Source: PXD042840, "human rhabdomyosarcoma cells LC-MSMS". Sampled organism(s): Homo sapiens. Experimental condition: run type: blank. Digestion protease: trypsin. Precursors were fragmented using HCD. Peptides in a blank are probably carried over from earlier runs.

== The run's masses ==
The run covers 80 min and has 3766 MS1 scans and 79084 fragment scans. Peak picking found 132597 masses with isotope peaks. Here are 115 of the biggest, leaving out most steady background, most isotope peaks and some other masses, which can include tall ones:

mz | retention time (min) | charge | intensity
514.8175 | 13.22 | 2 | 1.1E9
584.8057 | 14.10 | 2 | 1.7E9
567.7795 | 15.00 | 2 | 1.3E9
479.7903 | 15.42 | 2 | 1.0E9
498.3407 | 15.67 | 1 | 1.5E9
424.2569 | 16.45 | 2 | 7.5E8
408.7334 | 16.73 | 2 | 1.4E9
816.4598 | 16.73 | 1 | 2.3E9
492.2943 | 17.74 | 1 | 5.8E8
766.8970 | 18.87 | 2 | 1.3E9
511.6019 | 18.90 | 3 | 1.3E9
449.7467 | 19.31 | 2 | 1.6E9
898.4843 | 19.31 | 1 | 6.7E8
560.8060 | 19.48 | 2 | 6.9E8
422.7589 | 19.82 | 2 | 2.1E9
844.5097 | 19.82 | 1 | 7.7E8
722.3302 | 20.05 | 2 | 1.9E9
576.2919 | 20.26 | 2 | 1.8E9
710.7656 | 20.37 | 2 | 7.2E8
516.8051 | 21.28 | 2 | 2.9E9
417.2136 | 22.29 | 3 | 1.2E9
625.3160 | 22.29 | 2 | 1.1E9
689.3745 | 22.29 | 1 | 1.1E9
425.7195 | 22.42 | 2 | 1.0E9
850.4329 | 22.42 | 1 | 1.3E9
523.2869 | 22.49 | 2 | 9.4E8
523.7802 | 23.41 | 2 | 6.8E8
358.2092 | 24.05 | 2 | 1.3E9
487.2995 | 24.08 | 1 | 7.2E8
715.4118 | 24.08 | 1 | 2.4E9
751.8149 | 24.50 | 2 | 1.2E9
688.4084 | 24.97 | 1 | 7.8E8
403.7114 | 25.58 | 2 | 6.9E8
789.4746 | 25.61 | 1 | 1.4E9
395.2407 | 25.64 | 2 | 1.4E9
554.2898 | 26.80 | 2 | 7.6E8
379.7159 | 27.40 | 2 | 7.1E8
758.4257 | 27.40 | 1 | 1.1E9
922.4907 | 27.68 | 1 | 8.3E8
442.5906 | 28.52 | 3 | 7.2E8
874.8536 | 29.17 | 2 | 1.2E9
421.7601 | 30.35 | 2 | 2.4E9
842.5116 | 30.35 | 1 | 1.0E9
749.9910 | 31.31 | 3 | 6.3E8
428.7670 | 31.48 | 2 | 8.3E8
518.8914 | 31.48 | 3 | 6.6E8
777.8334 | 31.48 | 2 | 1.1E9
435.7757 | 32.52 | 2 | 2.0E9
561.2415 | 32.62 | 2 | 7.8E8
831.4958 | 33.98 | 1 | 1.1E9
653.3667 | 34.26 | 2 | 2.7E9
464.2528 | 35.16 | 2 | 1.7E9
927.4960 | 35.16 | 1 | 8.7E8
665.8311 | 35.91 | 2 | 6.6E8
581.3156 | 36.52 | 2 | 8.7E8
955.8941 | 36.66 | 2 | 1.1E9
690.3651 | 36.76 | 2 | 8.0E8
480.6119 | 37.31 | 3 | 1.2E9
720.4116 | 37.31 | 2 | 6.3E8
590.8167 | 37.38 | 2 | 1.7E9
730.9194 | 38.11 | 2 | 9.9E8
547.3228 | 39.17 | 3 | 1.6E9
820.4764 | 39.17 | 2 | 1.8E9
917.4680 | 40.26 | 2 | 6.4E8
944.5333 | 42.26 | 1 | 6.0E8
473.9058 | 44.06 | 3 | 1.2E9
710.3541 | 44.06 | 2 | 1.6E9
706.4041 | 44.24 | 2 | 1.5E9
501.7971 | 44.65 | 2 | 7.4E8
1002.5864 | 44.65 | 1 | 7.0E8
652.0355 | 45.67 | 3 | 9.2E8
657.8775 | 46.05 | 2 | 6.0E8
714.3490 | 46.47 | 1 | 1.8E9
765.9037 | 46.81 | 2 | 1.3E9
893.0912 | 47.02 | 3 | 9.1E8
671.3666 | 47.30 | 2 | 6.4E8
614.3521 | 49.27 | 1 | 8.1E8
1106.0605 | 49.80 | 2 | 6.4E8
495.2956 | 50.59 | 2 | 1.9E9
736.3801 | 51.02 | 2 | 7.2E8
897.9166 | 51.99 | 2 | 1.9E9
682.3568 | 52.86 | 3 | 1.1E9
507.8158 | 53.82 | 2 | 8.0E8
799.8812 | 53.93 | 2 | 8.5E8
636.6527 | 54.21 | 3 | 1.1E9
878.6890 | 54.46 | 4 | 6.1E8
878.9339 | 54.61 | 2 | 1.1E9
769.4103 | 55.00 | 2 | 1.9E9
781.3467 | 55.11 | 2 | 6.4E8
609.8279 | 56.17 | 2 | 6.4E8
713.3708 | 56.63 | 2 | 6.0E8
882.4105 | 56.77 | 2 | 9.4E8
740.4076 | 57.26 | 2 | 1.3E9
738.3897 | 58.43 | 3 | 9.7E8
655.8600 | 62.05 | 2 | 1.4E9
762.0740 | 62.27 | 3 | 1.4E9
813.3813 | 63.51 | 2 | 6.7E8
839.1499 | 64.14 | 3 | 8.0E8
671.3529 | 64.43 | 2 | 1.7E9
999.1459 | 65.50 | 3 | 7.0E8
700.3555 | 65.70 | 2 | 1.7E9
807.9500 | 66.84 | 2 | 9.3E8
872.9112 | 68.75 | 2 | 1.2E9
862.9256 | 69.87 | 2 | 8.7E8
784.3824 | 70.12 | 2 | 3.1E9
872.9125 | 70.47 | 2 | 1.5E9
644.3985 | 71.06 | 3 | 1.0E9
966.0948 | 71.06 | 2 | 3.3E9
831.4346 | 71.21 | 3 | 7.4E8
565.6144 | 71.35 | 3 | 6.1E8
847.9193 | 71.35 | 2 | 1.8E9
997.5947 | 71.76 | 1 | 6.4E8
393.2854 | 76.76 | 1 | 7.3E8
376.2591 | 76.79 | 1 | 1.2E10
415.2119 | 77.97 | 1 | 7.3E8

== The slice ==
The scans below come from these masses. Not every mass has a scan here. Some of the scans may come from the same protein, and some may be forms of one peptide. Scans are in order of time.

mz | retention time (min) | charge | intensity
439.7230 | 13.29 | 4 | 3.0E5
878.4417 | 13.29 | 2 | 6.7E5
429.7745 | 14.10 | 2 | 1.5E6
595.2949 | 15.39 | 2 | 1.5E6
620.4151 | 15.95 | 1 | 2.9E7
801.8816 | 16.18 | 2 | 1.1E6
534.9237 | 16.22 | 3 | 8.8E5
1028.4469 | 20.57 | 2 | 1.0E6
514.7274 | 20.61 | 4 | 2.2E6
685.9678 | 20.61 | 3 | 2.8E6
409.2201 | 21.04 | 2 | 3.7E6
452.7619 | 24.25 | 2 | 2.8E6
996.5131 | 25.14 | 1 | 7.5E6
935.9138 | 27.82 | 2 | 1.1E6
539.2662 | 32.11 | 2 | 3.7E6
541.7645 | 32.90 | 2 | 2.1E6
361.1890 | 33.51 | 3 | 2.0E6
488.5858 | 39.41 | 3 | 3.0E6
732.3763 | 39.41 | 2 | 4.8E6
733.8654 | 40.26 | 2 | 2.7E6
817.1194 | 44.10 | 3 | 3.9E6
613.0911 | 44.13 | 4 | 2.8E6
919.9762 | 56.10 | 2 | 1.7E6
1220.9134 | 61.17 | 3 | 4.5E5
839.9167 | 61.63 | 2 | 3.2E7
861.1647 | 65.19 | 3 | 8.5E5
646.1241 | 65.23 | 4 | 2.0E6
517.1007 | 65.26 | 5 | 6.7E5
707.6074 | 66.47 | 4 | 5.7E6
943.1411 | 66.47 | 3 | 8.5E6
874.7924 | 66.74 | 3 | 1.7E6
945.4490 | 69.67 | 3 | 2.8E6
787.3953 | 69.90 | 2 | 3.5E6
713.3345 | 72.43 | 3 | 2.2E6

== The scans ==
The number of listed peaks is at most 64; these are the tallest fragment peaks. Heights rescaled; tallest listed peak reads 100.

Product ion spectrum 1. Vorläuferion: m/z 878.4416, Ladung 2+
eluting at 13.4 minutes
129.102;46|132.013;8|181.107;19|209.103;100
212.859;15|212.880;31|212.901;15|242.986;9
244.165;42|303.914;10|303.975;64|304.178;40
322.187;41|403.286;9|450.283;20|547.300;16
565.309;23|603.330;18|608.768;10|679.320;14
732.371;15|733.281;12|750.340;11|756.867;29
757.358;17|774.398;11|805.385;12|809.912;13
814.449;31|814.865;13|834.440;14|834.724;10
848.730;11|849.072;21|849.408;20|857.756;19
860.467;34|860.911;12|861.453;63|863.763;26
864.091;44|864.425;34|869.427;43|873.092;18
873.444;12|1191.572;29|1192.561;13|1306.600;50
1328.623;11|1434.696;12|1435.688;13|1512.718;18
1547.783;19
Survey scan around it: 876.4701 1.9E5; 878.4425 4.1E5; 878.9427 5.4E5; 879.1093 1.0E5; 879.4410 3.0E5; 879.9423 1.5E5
Assignments: [(129.102, "y1-H2O"), (181.107, "a2"), (209.103, "b2"), (244.165, "y2"), (304.178, "b3-H2O"), (322.187, "b3"), (450.283, "b4"), (547.300, "b5-H2O"), (565.309, "b5"), (756.867, "b14++"), (774.398, "y14++"), (805.385, "b15++"), (809.912, "y15++"), (869.427, "precursor-H2O++"), (1191.572, "y11"), (1306.600, "y12"), (1434.696, "y13"), (1435.688, "y13 M+1"), (1512.718, "b14"), (1547.783, "y14")]
Call: HALKN[+0.9840]GDIC[+57.0215]ETSGKPK (confidence 90%)
Source protein: Survival motor neuron protein (SMN1, Q16637)

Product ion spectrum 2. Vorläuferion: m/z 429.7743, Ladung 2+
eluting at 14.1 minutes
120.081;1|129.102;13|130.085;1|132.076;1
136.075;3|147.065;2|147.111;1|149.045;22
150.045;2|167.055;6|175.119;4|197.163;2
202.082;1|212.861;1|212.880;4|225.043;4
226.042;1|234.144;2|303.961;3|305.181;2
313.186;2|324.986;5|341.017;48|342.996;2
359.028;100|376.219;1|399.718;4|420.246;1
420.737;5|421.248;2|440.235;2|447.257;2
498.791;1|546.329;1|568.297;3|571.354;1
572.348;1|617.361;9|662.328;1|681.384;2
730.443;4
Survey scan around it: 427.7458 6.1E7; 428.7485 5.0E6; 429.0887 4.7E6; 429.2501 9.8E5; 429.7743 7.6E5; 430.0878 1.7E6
Assignments: [(129.102, "y1-H2O"), (130.085, "y1-NH3"), (147.111, "y1"), (234.144, "y2"), (305.181, "y3"), (376.219, "y4"), (447.257, "y5"), (546.329, "y6"), (617.361, "y7"), (730.443, "y8")]
Call: KIAVAAASK (confidence 90%)
Source protein: Cellular retinoic acid-binding protein 2 (CRABP2, P29373)

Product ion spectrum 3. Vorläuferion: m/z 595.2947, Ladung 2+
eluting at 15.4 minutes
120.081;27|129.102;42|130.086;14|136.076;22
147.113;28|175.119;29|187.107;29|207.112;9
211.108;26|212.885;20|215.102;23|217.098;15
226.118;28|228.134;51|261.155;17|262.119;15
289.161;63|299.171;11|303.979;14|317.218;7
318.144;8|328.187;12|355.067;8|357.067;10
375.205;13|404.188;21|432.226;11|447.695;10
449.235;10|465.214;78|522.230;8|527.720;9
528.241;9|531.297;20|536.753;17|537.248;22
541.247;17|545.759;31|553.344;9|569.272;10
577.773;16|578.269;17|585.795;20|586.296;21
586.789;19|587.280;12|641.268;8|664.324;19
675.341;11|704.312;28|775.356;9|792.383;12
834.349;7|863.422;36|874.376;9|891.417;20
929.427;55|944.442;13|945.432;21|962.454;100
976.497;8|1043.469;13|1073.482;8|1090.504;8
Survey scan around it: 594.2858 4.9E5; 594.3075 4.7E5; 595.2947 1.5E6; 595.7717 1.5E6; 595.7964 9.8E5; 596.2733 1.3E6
Assignments: [(129.102, "y1-H2O"), (130.086, "y1-NH3"), (147.113, "y1"), (211.108, "b2-NH3"), (228.134, "b2"), (261.155, "y2"), (299.171, "b3"), (465.214, "b8++"), (536.753, "y9-H2O++"), (537.248, "y9-NH3++"), (545.759, "y9++"), (675.341, "y5"), (891.417, "y7"), (929.427, "b8"), (944.442, "y8-H2O"), (945.432, "y8-NH3"), (962.454, "y8"), (1043.469, "b9"), (1073.482, "y9-NH3"), (1090.504, "y9")]
Call: VQATDREENK (confidence 99%)
Source protein: DNA topoisomerase 1 (TOP1, P11387)

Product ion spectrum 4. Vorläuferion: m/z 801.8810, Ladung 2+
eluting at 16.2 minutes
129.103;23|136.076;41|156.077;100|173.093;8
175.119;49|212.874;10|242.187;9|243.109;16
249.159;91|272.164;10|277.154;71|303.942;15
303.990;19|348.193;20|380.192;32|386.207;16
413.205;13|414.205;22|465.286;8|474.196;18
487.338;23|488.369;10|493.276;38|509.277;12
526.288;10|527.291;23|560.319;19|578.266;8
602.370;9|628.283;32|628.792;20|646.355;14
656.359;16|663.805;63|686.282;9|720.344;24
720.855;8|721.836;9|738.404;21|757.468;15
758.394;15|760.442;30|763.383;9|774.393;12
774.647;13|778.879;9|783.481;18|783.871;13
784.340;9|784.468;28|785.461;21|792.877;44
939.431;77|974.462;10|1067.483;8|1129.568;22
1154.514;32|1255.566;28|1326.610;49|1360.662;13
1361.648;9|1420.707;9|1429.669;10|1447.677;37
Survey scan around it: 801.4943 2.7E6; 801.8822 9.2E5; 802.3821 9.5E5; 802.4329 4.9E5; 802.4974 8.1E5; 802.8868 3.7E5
Assignments: [(136.076, "Y immonium"), (156.077, "y1"), (173.093, "int(AT)"), (243.109, "y2"), (249.159, "a2"), (277.154, "b2"), (348.193, "b3"), (474.196, "y5"), (628.283, "y12++"), (663.805, "y13++"), (686.282, "y7"), (720.344, "y14++"), (792.877, "precursor-H2O++"), (939.431, "y9"), (1067.483, "y10"), (1129.568, "b10"), (1154.514, "y11"), (1255.566, "y12"), (1326.610, "y13"), (1360.662, "b13"), (1429.669, "b14-H2O"), (1447.677, "b14")]
Call: YLATSQPRPDSSGSH (confidence 99%)
Source protein: Protein tweety homolog 3 (TTYH3, Q9C0H2)

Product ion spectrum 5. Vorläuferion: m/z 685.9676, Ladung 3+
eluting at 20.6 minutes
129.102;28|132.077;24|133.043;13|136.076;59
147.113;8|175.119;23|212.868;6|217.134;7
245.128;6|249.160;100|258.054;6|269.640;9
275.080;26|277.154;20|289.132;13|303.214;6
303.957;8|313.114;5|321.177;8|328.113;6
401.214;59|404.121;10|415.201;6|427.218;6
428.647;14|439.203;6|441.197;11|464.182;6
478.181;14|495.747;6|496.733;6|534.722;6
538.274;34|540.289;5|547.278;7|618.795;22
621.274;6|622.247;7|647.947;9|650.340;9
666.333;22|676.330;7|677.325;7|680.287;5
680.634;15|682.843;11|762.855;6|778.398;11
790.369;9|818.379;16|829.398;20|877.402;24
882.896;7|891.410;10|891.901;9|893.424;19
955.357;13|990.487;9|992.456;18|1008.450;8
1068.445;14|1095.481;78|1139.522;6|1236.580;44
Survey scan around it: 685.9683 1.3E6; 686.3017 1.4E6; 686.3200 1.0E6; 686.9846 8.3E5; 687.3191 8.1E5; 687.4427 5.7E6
Assignments: [(133.043, "C(cam) immonium"), (136.076, "Y immonium"), (175.119, "y1"), (217.134, "int(PF-CO)"), (245.128, "int(PF)"), (258.054, "b2-NH3"), (269.640, "y4++"), (275.080, "b2"), (289.132, "int(C[+57.0215]K)"), (401.214, "y3"), (404.121, "b3"), (415.201, "y6++"), (496.733, "y7++"), (538.274, "y4"), (618.795, "y9++"), (647.947, "y14+++"), (666.333, "y5"), (680.287, "precursor-NH3+++"), (682.843, "y10++"), (762.855, "y11++"), (818.379, "y12-NH3++"), (829.398, "y6"), (882.896, "y13-NH3++"), (891.410, "y13++"), (992.456, "y7"), (1139.522, "y8"), (1236.580, "y9")]
Call: NC[+57.0215]EQC[+57.0215]KPFYYQHPER (confidence 99%)
Source protein: Laminin subunit beta-1 (LAMB1, P07942)

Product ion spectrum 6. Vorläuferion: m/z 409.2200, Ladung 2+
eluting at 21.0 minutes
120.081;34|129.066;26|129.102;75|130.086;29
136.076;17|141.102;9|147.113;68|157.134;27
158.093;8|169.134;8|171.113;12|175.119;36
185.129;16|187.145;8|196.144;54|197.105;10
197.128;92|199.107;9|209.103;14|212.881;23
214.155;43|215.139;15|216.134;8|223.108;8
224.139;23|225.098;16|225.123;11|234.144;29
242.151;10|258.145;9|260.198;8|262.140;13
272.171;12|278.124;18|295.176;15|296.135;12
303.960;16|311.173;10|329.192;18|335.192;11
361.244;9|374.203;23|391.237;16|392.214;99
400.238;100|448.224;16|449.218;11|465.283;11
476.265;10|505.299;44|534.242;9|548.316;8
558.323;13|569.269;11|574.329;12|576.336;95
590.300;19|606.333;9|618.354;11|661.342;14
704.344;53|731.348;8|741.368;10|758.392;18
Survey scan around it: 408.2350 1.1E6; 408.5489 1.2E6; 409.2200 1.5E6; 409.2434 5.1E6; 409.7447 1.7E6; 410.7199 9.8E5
Assignments: [(129.102, "y1-H2O"), (130.086, "y1-NH3"), (147.113, "y1"), (171.113, "b2"), (258.145, "y2-H2O"), (534.242, "y4"), (704.344, "y6")]
Call: IGLEEEK (confidence 85%)
Source protein: Tyrosine-protein phosphatase non-receptor type 2 (PTPN2, P17706)
Likely also present: QIALGTSK, 2+, precursor 409.24. Ions: y2 234.144, b2 242.151, y3 335.192, y4 392.214, y5 505.299, y6 576.336

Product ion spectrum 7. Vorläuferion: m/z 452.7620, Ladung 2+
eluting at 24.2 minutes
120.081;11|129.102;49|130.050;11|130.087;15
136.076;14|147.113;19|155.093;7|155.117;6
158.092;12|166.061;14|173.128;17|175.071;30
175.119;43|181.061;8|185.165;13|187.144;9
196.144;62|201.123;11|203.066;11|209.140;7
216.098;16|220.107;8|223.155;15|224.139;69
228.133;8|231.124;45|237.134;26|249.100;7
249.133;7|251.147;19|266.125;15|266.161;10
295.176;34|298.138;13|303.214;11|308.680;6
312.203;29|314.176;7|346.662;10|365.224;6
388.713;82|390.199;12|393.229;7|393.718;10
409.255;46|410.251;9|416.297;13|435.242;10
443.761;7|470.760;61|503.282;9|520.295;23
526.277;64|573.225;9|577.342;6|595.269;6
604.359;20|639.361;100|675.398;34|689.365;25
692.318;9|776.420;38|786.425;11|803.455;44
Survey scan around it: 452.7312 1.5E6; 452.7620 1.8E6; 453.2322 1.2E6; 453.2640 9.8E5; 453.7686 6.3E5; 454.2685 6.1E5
Assignments: [(120.081, "F immonium"), (158.092, "y1-NH3"), (175.119, "y1"), (249.133, "b2-NH3"), (266.161, "b2"), (388.713, "y6++"), (526.277, "y4"), (639.361, "y5"), (776.420, "y6")]
Call: KHLGFFR (confidence 99%)
Source protein: rRNA-processing protein UTP23 homolog (UTP23, Q9BRU9)

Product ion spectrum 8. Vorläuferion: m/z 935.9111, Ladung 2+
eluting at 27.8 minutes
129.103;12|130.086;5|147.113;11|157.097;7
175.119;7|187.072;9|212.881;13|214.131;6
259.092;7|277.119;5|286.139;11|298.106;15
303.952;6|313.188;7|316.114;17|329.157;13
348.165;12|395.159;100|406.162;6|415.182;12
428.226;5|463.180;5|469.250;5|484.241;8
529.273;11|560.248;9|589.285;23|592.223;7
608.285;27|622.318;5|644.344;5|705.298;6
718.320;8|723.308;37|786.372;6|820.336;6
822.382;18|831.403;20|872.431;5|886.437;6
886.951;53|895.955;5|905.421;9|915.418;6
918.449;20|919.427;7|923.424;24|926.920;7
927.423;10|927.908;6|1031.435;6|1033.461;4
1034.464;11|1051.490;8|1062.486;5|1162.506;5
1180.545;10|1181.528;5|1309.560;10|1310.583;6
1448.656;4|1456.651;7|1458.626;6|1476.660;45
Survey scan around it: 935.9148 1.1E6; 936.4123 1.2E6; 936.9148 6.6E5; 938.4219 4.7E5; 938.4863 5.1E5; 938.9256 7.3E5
Assignments: [(129.103, "a2"), (130.086, "y1-NH3"), (147.113, "y1"), (157.097, "b2"), (187.072, "int(GE)"), (214.131, "int(GR)"), (259.092, "int(EE)"), (277.119, "int(EF)"), (286.139, "b3"), (298.106, "y2"), (316.114, "int(GEE)"), (329.157, "int(DGR)"), (395.159, "y3"), (406.162, "int(EEF)"), (415.182, "b4"), (428.226, "int(VDGR)"), (463.180, "int(GEEF)"), (608.285, "y5"), (705.298, "y6-H2O"), (723.308, "y6"), (820.336, "b7"), (822.382, "y7"), (905.421, "y8-H2O"), (923.424, "y8"), (1031.435, "b9-H2O"), (1034.464, "y9-NH3"), (1051.490, "y9"), (1162.506, "y10-H2O"), (1309.560, "y11"), (1448.656, "a13"), (1476.660, "b13")]
Call: VGEEFEEQTVDGRPC[+47.9847]K (confidence 90%)
Source protein: Cellular retinoic acid-binding protein 2 (CRABP2, P29373)

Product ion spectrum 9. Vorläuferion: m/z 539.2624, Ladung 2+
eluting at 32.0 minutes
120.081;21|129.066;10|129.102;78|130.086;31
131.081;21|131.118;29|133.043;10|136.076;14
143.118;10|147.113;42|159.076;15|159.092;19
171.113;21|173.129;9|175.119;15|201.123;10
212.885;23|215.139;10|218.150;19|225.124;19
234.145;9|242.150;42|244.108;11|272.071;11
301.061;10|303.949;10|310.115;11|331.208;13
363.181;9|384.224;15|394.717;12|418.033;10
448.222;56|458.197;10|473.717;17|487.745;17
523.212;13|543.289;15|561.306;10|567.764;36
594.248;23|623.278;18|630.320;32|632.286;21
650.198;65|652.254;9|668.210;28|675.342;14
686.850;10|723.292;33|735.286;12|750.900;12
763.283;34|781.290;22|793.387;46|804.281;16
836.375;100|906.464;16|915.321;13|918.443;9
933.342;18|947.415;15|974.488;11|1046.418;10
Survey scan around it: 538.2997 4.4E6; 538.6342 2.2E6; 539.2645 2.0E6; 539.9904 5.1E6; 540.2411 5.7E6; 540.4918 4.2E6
Assignments: [(133.043, "C(cam) immonium"), (175.119, "y1"), (225.124, "b2-NH3"), (242.150, "b2"), (363.181, "y3"), (473.717, "y8-H2O++"), (523.212, "y4"), (594.248, "y5"), (723.292, "y6"), (836.375, "y7"), (947.415, "y8-NH3")]
Call: LQLEAC[+57.0215]GMR (confidence 99%)
Source protein: Golgi phosphoprotein 3 (GOLPH3, Q9H4A6)
Likely also present: VAIYSPDGVR, 2+, precursor 538.79. Ions: b2 171.113, y3 331.208, y5 543.289, y6 630.320, y7 793.387, y8 906.464

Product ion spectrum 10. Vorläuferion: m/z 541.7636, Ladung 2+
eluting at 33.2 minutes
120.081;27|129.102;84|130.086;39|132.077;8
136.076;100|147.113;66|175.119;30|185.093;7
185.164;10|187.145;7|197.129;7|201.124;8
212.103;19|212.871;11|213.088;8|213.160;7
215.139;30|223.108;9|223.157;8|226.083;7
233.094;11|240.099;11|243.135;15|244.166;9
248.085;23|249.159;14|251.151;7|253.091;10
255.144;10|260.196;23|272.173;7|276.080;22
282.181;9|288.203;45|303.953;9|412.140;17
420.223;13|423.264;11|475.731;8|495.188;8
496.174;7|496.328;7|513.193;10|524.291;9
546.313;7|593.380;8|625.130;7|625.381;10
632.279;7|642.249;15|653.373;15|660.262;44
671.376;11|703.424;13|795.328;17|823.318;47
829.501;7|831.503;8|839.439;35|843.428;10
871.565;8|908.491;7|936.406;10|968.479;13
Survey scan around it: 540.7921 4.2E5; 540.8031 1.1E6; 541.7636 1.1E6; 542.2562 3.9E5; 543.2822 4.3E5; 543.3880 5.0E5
Assignments: [(120.081, "F immonium"), (129.102, "y1-H2O"), (130.086, "y1-NH3"), (136.076, "Y immonium"), (147.113, "y1"), (212.103, "a2"), (240.099, "b2"), (260.196, "y2"), (412.140, "b4"), (423.264, "y3"), (495.188, "b5-H2O"), (496.174, "b5-NH3"), (513.193, "b5"), (642.249, "b6-H2O"), (653.373, "y5-H2O"), (660.262, "b6"), (671.376, "y5"), (795.328, "a7"), (823.318, "b7"), (843.428, "y7"), (936.406, "b8")]
Call: QE[-18.0106]GDTFYIK (confidence 70%) / QEGDT[-18.0106]FYIK (confidence 10%) / QEGD[-18.0106]TFYIK (confidence 5%)
Too few site-determining ions to place the modification firmly.
Source protein: Cellular retinoic acid-binding protein 2 (CRABP2, P29373)

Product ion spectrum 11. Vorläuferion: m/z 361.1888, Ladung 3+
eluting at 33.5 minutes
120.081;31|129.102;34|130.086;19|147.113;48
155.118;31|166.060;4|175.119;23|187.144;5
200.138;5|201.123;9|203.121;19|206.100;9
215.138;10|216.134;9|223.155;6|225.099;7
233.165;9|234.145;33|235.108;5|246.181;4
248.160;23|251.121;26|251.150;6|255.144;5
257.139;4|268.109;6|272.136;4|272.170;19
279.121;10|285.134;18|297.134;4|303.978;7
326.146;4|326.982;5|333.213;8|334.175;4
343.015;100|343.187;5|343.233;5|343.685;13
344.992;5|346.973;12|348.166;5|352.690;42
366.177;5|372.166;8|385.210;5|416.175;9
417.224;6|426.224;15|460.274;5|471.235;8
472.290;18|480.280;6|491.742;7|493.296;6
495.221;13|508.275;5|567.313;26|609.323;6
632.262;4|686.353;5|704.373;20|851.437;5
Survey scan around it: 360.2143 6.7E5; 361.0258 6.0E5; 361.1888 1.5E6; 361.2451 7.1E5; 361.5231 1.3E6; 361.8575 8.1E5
Assignments: [(120.081, "F immonium"), (129.102, "y1-H2O"), (130.086, "y1-NH3"), (147.113, "y1"), (203.121, "a2"), (216.134, "y2-H2O"), (234.145, "y2"), (333.213, "y3"), (334.175, "int(SFV)"), (343.685, "y6-H2O++"), (352.690, "y6++"), (372.166, "int(FHS)"), (416.175, "int(MFH)"), (426.224, "y7++"), (471.235, "int(HSFV)"), (480.280, "y4"), (491.742, "y8++"), (567.313, "y5"), (704.373, "y6"), (851.437, "y7")]
Call: VMFHSFVSK (confidence 99%)
Source protein: Suppressor of SWI4 1 homolog (PPAN, Q9NQ55)

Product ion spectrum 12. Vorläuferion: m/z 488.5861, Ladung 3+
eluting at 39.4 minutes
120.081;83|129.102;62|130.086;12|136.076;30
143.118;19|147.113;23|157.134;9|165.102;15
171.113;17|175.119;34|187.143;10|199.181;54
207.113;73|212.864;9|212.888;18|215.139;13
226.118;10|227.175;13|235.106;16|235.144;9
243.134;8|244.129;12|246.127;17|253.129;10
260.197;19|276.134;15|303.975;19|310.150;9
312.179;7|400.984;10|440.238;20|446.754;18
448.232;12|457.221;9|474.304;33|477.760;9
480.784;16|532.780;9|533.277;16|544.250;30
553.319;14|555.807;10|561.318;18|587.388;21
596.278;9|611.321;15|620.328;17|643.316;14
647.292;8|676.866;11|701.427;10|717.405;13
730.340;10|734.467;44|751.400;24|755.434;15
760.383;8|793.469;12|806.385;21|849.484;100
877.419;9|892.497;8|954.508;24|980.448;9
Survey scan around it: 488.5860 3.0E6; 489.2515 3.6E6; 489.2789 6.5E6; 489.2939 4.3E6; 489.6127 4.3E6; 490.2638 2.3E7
Assignments: [(120.081, "F immonium"), (175.119, "y1"), (207.113, "a2"), (235.106, "b2"), (312.179, "y2"), (440.238, "y3"), (477.760, "y8++"), (532.780, "y9-H2O++"), (533.277, "y9-NH3++"), (553.319, "y4"), (849.484, "y7-H2O"), (954.508, "y8")]
Call: SFFQSSNLIQHR (confidence 99%)
Source protein: Zinc finger protein 22 (ZNF22, P17026)

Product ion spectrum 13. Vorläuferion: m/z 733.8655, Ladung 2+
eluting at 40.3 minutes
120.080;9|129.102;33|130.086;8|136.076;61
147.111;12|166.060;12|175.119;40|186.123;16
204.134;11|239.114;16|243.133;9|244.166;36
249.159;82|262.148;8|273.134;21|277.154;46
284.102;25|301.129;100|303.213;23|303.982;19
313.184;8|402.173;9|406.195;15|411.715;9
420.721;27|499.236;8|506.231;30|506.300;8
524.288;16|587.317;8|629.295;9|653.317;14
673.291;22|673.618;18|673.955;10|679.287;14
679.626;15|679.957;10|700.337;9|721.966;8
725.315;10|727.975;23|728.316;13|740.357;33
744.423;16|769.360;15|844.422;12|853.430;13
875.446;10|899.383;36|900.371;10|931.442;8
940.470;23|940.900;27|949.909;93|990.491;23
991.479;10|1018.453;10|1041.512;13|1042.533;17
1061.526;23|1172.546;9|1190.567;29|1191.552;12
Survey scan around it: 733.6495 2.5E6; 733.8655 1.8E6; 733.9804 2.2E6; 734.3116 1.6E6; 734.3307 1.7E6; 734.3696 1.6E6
Assignments: [(129.102, "y1-H2O"), (130.086, "y1-NH3"), (136.076, "Y immonium"), (147.111, "y1"), (244.166, "y2"), (249.159, "a2"), (277.154, "b2"), (313.184, "y6-H2O++"), (406.195, "b3"), (744.423, "y7"), (990.491, "y9"), (1061.526, "y10"), (1190.567, "y11")]
Call: YLEAN[+0.9840]MTQSALPK (confidence 95%)
Source protein: Obg-like ATPase 1 (OLA1, Q9NTK5)

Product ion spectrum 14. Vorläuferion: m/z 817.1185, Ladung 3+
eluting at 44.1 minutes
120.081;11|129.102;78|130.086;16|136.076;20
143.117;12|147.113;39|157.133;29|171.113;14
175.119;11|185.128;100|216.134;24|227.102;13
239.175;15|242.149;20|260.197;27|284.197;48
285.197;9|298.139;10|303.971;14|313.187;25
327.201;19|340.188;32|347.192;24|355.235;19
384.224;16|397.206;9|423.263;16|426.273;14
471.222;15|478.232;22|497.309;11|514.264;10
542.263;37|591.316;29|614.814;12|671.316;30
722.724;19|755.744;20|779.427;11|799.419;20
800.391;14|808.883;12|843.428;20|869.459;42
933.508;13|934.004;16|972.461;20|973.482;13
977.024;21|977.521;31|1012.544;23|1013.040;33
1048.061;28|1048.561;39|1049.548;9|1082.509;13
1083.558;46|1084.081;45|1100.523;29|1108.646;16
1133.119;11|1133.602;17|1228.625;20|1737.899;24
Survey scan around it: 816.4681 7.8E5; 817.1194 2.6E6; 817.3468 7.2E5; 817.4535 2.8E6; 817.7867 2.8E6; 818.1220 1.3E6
Assignments: [(120.081, "F immonium"), (129.102, "y1-H2O"), (130.086, "y1-NH3"), (136.076, "Y immonium"), (143.117, "int(AV-CO)"), (147.113, "y1"), (157.133, "a2"), (171.113, "int(AV)"), (185.128, "b2"), (216.134, "int(SK)"), (242.149, "int(AVA)"), (260.197, "y2"), (284.197, "b3"), (313.187, "int(SKP)"), (355.235, "b4"), (384.224, "int(ASKP)"), (397.206, "int(PAVE)"), (423.263, "y3"), (426.273, "b5"), (478.232, "y8-NH3++"), (497.309, "b6"), (542.263, "y9-NH3++"), (614.814, "y10++"), (722.724, "y20+++"), (755.744, "y21+++"), (779.427, "y22+++"), (843.428, "y7"), (869.459, "y15++"), (933.508, "y16++"), (934.004, "y16++ M+1"), (972.461, "y8"), (977.024, "y17++"), (977.521, "y17++ M+1"), (1012.544, "y18++"), (1013.040, "y18++ M+1"), (1048.061, "y19++"), (1048.561, "y19++ M+1"), (1082.509, "y9-H2O"), (1100.523, "y9"), (1108.646, "b12"), (1133.119, "y21++"), (1228.625, "y10"), (1737.899, "y15")]
Call: IAVAAASKPAVEIKQEGDTFYIK (confidence 99%)
Source protein: Cellular retinoic acid-binding protein 2 (CRABP2, P29373)

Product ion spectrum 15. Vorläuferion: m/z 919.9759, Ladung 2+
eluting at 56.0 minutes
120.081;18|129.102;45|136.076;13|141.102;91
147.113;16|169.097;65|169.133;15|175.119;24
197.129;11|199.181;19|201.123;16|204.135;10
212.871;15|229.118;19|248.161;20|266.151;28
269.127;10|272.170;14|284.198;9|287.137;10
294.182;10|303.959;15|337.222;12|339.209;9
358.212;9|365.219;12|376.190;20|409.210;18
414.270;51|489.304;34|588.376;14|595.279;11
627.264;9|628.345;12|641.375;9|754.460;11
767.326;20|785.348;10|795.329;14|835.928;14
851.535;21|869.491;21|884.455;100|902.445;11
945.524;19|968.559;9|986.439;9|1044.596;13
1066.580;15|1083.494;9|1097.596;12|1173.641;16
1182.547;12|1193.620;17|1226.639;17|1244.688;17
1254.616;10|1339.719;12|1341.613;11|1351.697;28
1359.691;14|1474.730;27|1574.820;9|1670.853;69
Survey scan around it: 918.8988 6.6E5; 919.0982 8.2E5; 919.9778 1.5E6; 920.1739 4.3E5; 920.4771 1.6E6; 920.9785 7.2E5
Assignments: [(129.102, "y1-H2O"), (141.102, "a2"), (147.113, "y1"), (169.097, "b2"), (169.133, "int(PV-CO)"), (197.129, "int(PV)"), (201.123, "int(EV-CO)"), (229.118, "int(EV)"), (248.161, "y2"), (266.151, "b3"), (294.182, "int(PPV)"), (337.222, "a4"), (358.212, "y3-H2O"), (365.219, "b4"), (409.210, "int(PPVD)"), (489.304, "y4"), (588.376, "y5"), (595.279, "b6"), (627.264, "int(PVDDAE)"), (835.928, "y15++"), (884.455, "y16++"), (945.524, "y8"), (1044.596, "y9"), (1173.641, "y10"), (1244.688, "y11"), (1359.691, "y12"), (1474.730, "y13"), (1670.853, "y15")]
Call: APPVDDAEVDELVLQTK (confidence 99%)
Source protein: Tyrosine-protein kinase BAZ1B (BAZ1B, Q9UIG0)
Likely also present: VKEQLEAAKPEPVIEEVDLANLAPR, 3+, precursor 920.18. Ions: y1 175.119, y2 272.170, y6 641.375, y7 754.460, y8 869.491, y9 968.559, y10 1097.596, y11 1226.639, y12 1339.719

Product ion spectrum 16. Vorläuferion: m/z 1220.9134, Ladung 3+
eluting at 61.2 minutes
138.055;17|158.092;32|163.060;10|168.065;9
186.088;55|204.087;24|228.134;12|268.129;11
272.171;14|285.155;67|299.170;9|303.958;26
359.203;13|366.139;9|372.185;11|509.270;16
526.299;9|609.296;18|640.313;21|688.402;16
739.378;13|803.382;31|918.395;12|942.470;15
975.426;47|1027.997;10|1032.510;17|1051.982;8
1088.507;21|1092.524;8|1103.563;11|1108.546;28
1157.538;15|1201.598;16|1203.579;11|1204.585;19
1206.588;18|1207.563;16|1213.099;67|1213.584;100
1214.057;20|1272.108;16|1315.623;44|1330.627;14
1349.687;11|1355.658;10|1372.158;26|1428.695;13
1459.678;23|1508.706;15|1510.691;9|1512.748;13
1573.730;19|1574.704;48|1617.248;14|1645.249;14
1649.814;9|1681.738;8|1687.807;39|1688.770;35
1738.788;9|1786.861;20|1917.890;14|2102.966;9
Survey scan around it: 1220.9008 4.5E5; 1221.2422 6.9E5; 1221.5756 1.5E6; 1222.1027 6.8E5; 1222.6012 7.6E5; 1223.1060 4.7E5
Assignments: [(158.092, "a2"), (186.088, "b2"), (268.129, "b3-NH3"), (285.155, "b3"), (372.185, "b4"), (688.402, "y6"), (918.395, "b9"), (942.470, "y16++"), (1027.997, "y18++"), (1032.510, "y9"), (1092.524, "y19++"), (1103.563, "y10"), (1206.588, "y21++"), (1272.108, "y22++"), (1315.623, "y23++"), (1330.627, "b13-H2O"), (1349.687, "y12"), (1372.158, "y24++"), (1428.695, "y25++"), (1459.678, "b14-H2O"), (1508.706, "y26++"), (1512.748, "y13"), (1645.249, "y29++"), (1649.814, "y14"), (1688.770, "y30++"), (1786.861, "y15")]
Call: NAVSGSEC[+57.0215]LLSMVEEGNPHHYFVATQDQNLSVK (confidence 99%)
Source protein: rRNA-processing protein UTP23 homolog (UTP23, Q9BRU9)

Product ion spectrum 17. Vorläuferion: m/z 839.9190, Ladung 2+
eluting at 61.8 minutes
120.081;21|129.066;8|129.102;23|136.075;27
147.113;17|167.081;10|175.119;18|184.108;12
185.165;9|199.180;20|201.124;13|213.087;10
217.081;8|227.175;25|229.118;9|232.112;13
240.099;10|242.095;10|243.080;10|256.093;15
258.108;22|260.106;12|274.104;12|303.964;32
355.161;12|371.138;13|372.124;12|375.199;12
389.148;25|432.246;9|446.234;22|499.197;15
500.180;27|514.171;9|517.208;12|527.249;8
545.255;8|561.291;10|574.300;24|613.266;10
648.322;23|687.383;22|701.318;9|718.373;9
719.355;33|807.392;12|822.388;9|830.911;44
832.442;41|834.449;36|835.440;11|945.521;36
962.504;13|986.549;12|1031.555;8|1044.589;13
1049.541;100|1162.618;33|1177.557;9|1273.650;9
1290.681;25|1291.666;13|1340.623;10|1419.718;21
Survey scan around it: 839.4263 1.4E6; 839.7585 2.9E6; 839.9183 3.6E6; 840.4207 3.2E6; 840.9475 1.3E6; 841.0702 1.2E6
Assignments: [(120.081, "F immonium"), (175.119, "y1"), (201.124, "int(IS)"), (232.112, "a2"), (240.099, "int(EQ-H2O)"), (242.095, "b2-H2O"), (243.080, "b2-NH3"), (258.108, "int(EQ)"), (260.106, "b2"), (371.138, "b3-H2O"), (372.124, "b3-NH3"), (375.199, "y3"), (389.148, "b3"), (446.234, "y4"), (499.197, "b4-H2O"), (500.180, "b4-NH3"), (517.208, "b4"), (574.300, "y5"), (613.266, "b5-NH3"), (687.383, "y6"), (830.911, "precursor-H2O++"), (834.449, "y7"), (962.504, "y8"), (1049.541, "y9"), (1162.618, "y10"), (1273.650, "y11-NH3"), (1290.681, "y11"), (1419.718, "y12")]
Call: QMEQISQFLQAAER (confidence 99%)
Source protein: Transgelin-2 (TAGLN2, P37802)

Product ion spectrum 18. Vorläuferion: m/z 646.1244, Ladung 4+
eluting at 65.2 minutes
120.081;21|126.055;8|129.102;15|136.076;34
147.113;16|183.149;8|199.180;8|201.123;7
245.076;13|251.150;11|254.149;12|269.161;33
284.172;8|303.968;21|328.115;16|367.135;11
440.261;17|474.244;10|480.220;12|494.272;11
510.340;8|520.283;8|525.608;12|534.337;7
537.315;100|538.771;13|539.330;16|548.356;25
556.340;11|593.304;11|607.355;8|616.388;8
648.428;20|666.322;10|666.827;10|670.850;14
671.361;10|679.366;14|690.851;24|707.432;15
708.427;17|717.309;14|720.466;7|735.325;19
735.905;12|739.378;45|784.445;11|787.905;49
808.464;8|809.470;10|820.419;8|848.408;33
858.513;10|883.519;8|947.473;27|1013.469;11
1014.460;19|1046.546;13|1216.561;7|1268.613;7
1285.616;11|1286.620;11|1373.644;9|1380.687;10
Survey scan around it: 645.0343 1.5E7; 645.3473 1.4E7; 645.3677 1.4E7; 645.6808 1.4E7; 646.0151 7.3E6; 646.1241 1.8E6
Assignments: [(120.081, "F immonium"), (129.102, "b2++"), (147.113, "y1"), (510.340, "b5"), (556.340, "y5"), (670.850, "y12-NH3++"), (671.361, "y6"), (679.366, "y12++"), (720.466, "b7"), (735.905, "y13++"), (784.445, "y7"), (883.519, "y8")]
Call: KKPGVPLMFIIQNTMVLDKPSPK (confidence 90%)
Source protein: rRNA-processing protein UTP23 homolog (UTP23, Q9BRU9)
Likely also present: DNHLLGTFDLTGIPPAPR, 3+, precursor 645.35. Ions: b3 367.135, y4 440.261, b4 480.220, y5 537.315, b5 593.304, y8 808.464, b9 1013.469

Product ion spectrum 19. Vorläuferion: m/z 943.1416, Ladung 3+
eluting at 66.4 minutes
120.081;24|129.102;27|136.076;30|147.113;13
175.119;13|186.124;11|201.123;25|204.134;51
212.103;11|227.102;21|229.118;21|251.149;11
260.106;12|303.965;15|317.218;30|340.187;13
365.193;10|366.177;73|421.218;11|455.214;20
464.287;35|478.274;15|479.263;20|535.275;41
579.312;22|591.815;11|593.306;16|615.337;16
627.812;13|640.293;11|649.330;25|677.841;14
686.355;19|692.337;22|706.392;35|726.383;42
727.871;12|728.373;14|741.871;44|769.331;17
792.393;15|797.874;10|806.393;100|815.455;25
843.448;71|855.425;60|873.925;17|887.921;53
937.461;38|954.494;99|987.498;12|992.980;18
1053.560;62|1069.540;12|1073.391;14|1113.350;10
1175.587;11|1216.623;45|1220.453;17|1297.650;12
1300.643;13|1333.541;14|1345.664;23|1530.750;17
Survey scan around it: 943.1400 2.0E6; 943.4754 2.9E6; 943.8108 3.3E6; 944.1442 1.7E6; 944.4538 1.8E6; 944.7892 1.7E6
Assignments: [(120.081, "F immonium"), (129.102, "y1-H2O"), (136.076, "Y immonium"), (147.113, "y1"), (186.124, "y2-H2O"), (201.123, "a2"), (204.134, "y2"), (227.102, "int(PE)"), (229.118, "b2"), (251.149, "int(HI)"), (317.218, "y3"), (340.187, "int(PEL)"), (365.193, "int(HIN)"), (366.177, "b3"), (455.214, "int(PELD)"), (464.287, "y4"), (478.274, "int(HINL)"), (479.263, "b4"), (535.275, "b9++"), (579.312, "y5"), (591.815, "b10++"), (593.306, "b5"), (640.293, "int(PELDGQ)"), (649.330, "b11++"), (677.841, "b12++"), (706.392, "b6"), (726.383, "y6"), (741.871, "b13++"), (797.874, "b14-NH3++"), (806.393, "b14++"), (815.455, "a7"), (843.448, "b7"), (855.425, "y7"), (887.921, "b15++"), (937.461, "b16++"), (954.494, "y8"), (992.980, "y17++"), (1053.560, "y9"), (1069.540, "b9"), (1216.623, "y10"), (1297.650, "b11"), (1345.664, "y11"), (1530.750, "y13")]
Call: VEHINLHPELDGQEYVVEFDFLGK (confidence 99%)
Source protein: DNA topoisomerase 1 (TOP1, P11387)

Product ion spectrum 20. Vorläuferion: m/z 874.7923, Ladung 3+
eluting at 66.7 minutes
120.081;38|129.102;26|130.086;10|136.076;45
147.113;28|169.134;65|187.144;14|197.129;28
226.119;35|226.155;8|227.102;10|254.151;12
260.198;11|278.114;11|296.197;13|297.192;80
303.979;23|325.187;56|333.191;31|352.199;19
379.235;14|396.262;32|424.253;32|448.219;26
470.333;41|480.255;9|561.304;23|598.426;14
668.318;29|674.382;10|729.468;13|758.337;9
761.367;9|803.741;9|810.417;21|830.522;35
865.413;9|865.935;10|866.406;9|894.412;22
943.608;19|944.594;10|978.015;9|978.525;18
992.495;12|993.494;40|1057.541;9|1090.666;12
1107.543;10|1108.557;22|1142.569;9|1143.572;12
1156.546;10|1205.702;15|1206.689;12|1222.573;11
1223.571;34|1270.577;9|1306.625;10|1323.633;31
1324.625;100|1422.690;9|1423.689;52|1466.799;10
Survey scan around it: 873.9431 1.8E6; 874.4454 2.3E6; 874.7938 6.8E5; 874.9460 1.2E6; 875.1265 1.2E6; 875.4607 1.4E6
Assignments: [(120.081, "F immonium"), (129.102, "y1-H2O"), (130.086, "y1-NH3"), (136.076, "Y immonium"), (147.113, "y1"), (187.144, "y3++"), (197.129, "b2-H2O"), (260.198, "y2"), (352.199, "b3"), (470.333, "y4"), (480.255, "b4"), (598.426, "y5"), (668.318, "b6"), (729.468, "y6"), (758.337, "b13-NH3++"), (830.522, "y7"), (894.412, "b8"), (943.608, "y8"), (978.015, "y16++"), (978.525, "y16++ M+1"), (993.494, "b9"), (1090.666, "y9"), (1156.546, "b10"), (1205.702, "y10"), (1270.577, "b11"), (1466.799, "y12")]
Call: TLHQGMPEVYNFDFITMKPILK (confidence 99%)
Source protein: Phospholipase B-like 1 (PLBD1, Q6P4A8)

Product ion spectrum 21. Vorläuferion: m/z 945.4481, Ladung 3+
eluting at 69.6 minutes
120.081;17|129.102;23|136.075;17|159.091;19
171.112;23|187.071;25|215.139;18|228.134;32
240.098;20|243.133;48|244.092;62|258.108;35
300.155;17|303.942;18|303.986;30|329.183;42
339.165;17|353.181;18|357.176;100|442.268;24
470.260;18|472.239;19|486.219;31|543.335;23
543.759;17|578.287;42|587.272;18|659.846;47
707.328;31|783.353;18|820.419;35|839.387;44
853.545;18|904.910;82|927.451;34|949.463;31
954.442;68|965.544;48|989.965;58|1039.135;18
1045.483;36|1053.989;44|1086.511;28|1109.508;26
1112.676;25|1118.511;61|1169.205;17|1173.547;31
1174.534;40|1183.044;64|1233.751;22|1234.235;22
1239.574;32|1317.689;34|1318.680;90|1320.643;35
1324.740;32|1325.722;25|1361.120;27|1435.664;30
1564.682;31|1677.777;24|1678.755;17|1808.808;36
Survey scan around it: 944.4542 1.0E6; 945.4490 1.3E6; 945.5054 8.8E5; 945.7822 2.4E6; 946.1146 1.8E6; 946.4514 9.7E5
Assignments: [(120.081, "F immonium"), (171.112, "b2"), (187.071, "int(GE)"), (215.139, "int(EL-CO)"), (228.134, "b3"), (240.098, "int(EQ-H2O)"), (243.133, "int(EL)"), (244.092, "int(GGE)"), (258.108, "int(EQ)"), (300.155, "int(GEL)"), (329.183, "a4"), (339.165, "b4-H2O"), (357.176, "b4"), (442.268, "a5"), (470.260, "b5"), (543.759, "y9++"), (578.287, "y5"), (587.272, "y10++"), (707.328, "y6"), (820.419, "y7"), (839.387, "y14++"), (904.910, "y15++"), (927.451, "b9"), (949.463, "y8"), (954.442, "y16++"), (989.965, "y17++"), (1045.483, "y18-NH3++"), (1053.989, "y18++"), (1086.511, "y9"), (1109.508, "y19-H2O++"), (1118.511, "y19++"), (1173.547, "y10"), (1174.534, "y20-NH3++"), (1183.044, "y20++"), (1239.574, "y21++"), (1361.120, "y24++"), (1435.664, "y12"), (1564.682, "y13"), (1677.777, "y14"), (1808.808, "y15")]
Call: IGGELEEQAVMLEDFSHELESTQSR (confidence 99%)
Source protein: Syntaxin-6 (STX6, O43752)

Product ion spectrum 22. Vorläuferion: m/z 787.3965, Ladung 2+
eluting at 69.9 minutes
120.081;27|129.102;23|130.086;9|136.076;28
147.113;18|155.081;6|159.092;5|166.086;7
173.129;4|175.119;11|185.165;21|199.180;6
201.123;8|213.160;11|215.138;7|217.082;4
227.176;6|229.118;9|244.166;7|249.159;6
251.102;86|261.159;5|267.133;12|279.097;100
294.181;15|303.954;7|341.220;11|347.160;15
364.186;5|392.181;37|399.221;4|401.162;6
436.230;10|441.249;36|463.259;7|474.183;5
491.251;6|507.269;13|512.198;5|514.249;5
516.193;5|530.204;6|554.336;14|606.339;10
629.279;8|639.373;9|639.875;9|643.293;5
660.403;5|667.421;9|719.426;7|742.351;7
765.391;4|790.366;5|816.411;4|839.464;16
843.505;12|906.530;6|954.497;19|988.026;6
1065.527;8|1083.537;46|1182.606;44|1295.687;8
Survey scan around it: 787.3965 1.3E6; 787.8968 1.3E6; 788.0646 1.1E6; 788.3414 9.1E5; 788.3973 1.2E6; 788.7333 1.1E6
Assignments: [(120.081, "F immonium"), (129.102, "y1-H2O"), (130.086, "y1-NH3"), (136.076, "Y immonium"), (147.113, "y1"), (185.165, "int(IV-CO)"), (199.180, "int(II-CO)"), (201.123, "int(VE-CO)"), (213.160, "int(IV)"), (227.176, "int(II)"), (229.118, "int(VE)"), (251.102, "a2"), (261.159, "int(IF)"), (279.097, "b2"), (294.181, "y2"), (364.186, "a3"), (392.181, "b3"), (399.221, "int(GDII)"), (441.249, "y3"), (491.251, "b4"), (554.336, "y4"), (667.421, "y5"), (839.464, "y7"), (954.497, "y8"), (1065.527, "y9-H2O"), (1083.537, "y9"), (1182.606, "y10"), (1295.687, "y11")]
Call: N[+0.9840]YIVEDGDIIFFK (confidence 98%)
Source protein: Obg-like ATPase 1 (OLA1, Q9NTK5)

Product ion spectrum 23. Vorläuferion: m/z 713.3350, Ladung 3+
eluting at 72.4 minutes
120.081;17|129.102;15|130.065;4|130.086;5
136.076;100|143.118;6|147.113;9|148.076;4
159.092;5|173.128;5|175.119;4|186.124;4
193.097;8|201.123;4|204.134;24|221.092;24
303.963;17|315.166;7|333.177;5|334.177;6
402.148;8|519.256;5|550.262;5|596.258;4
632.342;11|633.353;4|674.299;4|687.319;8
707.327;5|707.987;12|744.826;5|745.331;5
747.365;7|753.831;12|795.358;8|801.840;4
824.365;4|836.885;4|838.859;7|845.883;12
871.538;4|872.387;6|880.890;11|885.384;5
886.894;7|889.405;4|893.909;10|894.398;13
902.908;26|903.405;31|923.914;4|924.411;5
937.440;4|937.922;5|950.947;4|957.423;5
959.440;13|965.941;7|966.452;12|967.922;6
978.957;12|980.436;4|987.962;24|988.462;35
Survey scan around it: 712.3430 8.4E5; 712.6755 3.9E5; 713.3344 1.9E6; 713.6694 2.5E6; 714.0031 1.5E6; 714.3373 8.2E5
Assignments: [(120.081, "F immonium"), (129.102, "y1-H2O"), (130.086, "y1-NH3"), (136.076, "Y immonium"), (147.113, "y1"), (159.092, "W immonium"), (173.128, "int(TV-CO)"), (186.124, "y2-H2O"), (193.097, "a2"), (201.123, "int(TV)"), (204.134, "y2"), (221.092, "b2"), (315.166, "y3-H2O"), (333.177, "y3"), (334.177, "b3"), (519.256, "y4"), (632.342, "y5"), (707.327, "precursor-H2O+++"), (747.365, "y6"), (795.358, "y13++"), (836.885, "y14-H2O++"), (845.883, "y14++"), (893.909, "y15-H2O++"), (894.398, "y15-NH3++"), (902.908, "y15++"), (903.405, "y15++ M+1"), (950.947, "y16-NH3++"), (959.440, "y16++"), (978.957, "y17-H2O++"), (987.962, "y17++"), (988.462, "y17++ M+1")]
Call: YGINTTDIFQTVDLWEGK with a potassium ion in place of a proton (+37.956 Da) (unlocalised) (confidence 90%)
Source protein: Transgelin-2 (TAGLN2, P37802)

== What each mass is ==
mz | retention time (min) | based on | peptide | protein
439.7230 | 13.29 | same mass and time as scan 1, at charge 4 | HALKN[+0.9840]GDIC[+57.0215]ETSGKPK | SMN1
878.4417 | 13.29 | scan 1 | HALKN[+0.9840]GDIC[+57.0215]ETSGKPK | SMN1
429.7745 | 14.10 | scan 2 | KIAVAAASK | CRABP2
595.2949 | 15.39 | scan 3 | VQATDREENK | TOP1
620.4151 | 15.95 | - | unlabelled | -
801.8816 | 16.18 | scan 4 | YLATSQPRPDSSGSH | TTYH3
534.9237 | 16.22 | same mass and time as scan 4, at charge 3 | YLATSQPRPDSSGSH | TTYH3
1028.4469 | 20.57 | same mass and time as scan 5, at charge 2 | NC[+57.0215]EQC[+57.0215]KPFYYQHPER | LAMB1
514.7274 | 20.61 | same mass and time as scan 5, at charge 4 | NC[+57.0215]EQC[+57.0215]KPFYYQHPER | LAMB1
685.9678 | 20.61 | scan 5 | NC[+57.0215]EQC[+57.0215]KPFYYQHPER | LAMB1
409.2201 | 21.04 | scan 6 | IGLEEEK | PTPN2
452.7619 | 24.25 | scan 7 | KHLGFFR | UTP23
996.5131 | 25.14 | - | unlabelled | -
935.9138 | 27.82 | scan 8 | VGEEFEEQTVDGRPC[+47.9847]K | CRABP2
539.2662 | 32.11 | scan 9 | LQLEAC[+57.0215]GMR | GOLPH3
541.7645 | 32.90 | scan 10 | QE[-18.0106]GDTFYIK (site uncertain) | CRABP2
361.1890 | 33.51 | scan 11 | VMFHSFVSK | PPAN
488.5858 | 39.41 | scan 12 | SFFQSSNLIQHR | ZNF22
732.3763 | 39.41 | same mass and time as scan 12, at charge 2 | SFFQSSNLIQHR | ZNF22
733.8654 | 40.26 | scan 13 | YLEAN[+0.9840]MTQSALPK | OLA1
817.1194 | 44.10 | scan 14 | IAVAAASKPAVEIKQEGDTFYIK | CRABP2
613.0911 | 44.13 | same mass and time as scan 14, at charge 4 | IAVAAASKPAVEIKQEGDTFYIK | CRABP2
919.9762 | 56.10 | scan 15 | APPVDDAEVDELVLQTK | BAZ1B
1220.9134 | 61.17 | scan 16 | NAVSGSEC[+57.0215]LLSMVEEGNPHHYFVATQDQNLSVK | UTP23
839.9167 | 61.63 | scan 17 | QMEQISQFLQAAER | TAGLN2
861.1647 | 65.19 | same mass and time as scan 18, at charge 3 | KKPGVPLMFIIQNTMVLDKPSPK | UTP23
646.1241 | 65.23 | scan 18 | KKPGVPLMFIIQNTMVLDKPSPK | UTP23
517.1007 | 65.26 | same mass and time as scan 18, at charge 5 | KKPGVPLMFIIQNTMVLDKPSPK | UTP23
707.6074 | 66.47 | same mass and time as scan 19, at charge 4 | VEHINLHPELDGQEYVVEFDFLGK | TOP1
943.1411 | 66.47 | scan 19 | VEHINLHPELDGQEYVVEFDFLGK | TOP1
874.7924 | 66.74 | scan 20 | TLHQGMPEVYNFDFITMKPILK | PLBD1
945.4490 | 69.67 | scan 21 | IGGELEEQAVMLEDFSHELESTQSR | STX6
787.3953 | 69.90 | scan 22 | N[+0.9840]YIVEDGDIIFFK | OLA1
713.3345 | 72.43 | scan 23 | YGINTTDIFQTVDLWEGK, carrying a potassium ion in place of a proton (+37.956 Da) at an undetermined site | TAGLN2

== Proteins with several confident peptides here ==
- Scans 2, 8, 10 and 14: 4 peptides of Cellular retinoic acid-binding protein 2 (CRABP2, P29373). These scans cover residues 31-54 and 68-83 of its 138 residues.
- Scans 3 and 19: 2 peptides of DNA topoisomerase 1 (TOP1, P11387). These scans cover residues 509-532 and 703-712 of its 765 residues.
- Scans 7, 16 and 18: 3 peptides of rRNA-processing protein UTP23 homolog (UTP23, Q9BRU9). These scans cover residues 11-17, 96-128 and 131-153 of its 249 residues.
- Scans 13 and 22: 2 peptides of Obg-like ATPase 1 (OLA1, Q9NTK5). These scans cover residues 282-294 and 374-386 of its 396 residues.
- Scans 17 and 23: 2 peptides of Transgelin-2 (TAGLN2, P37802). These scans cover residues 89-120 of its 199 residues.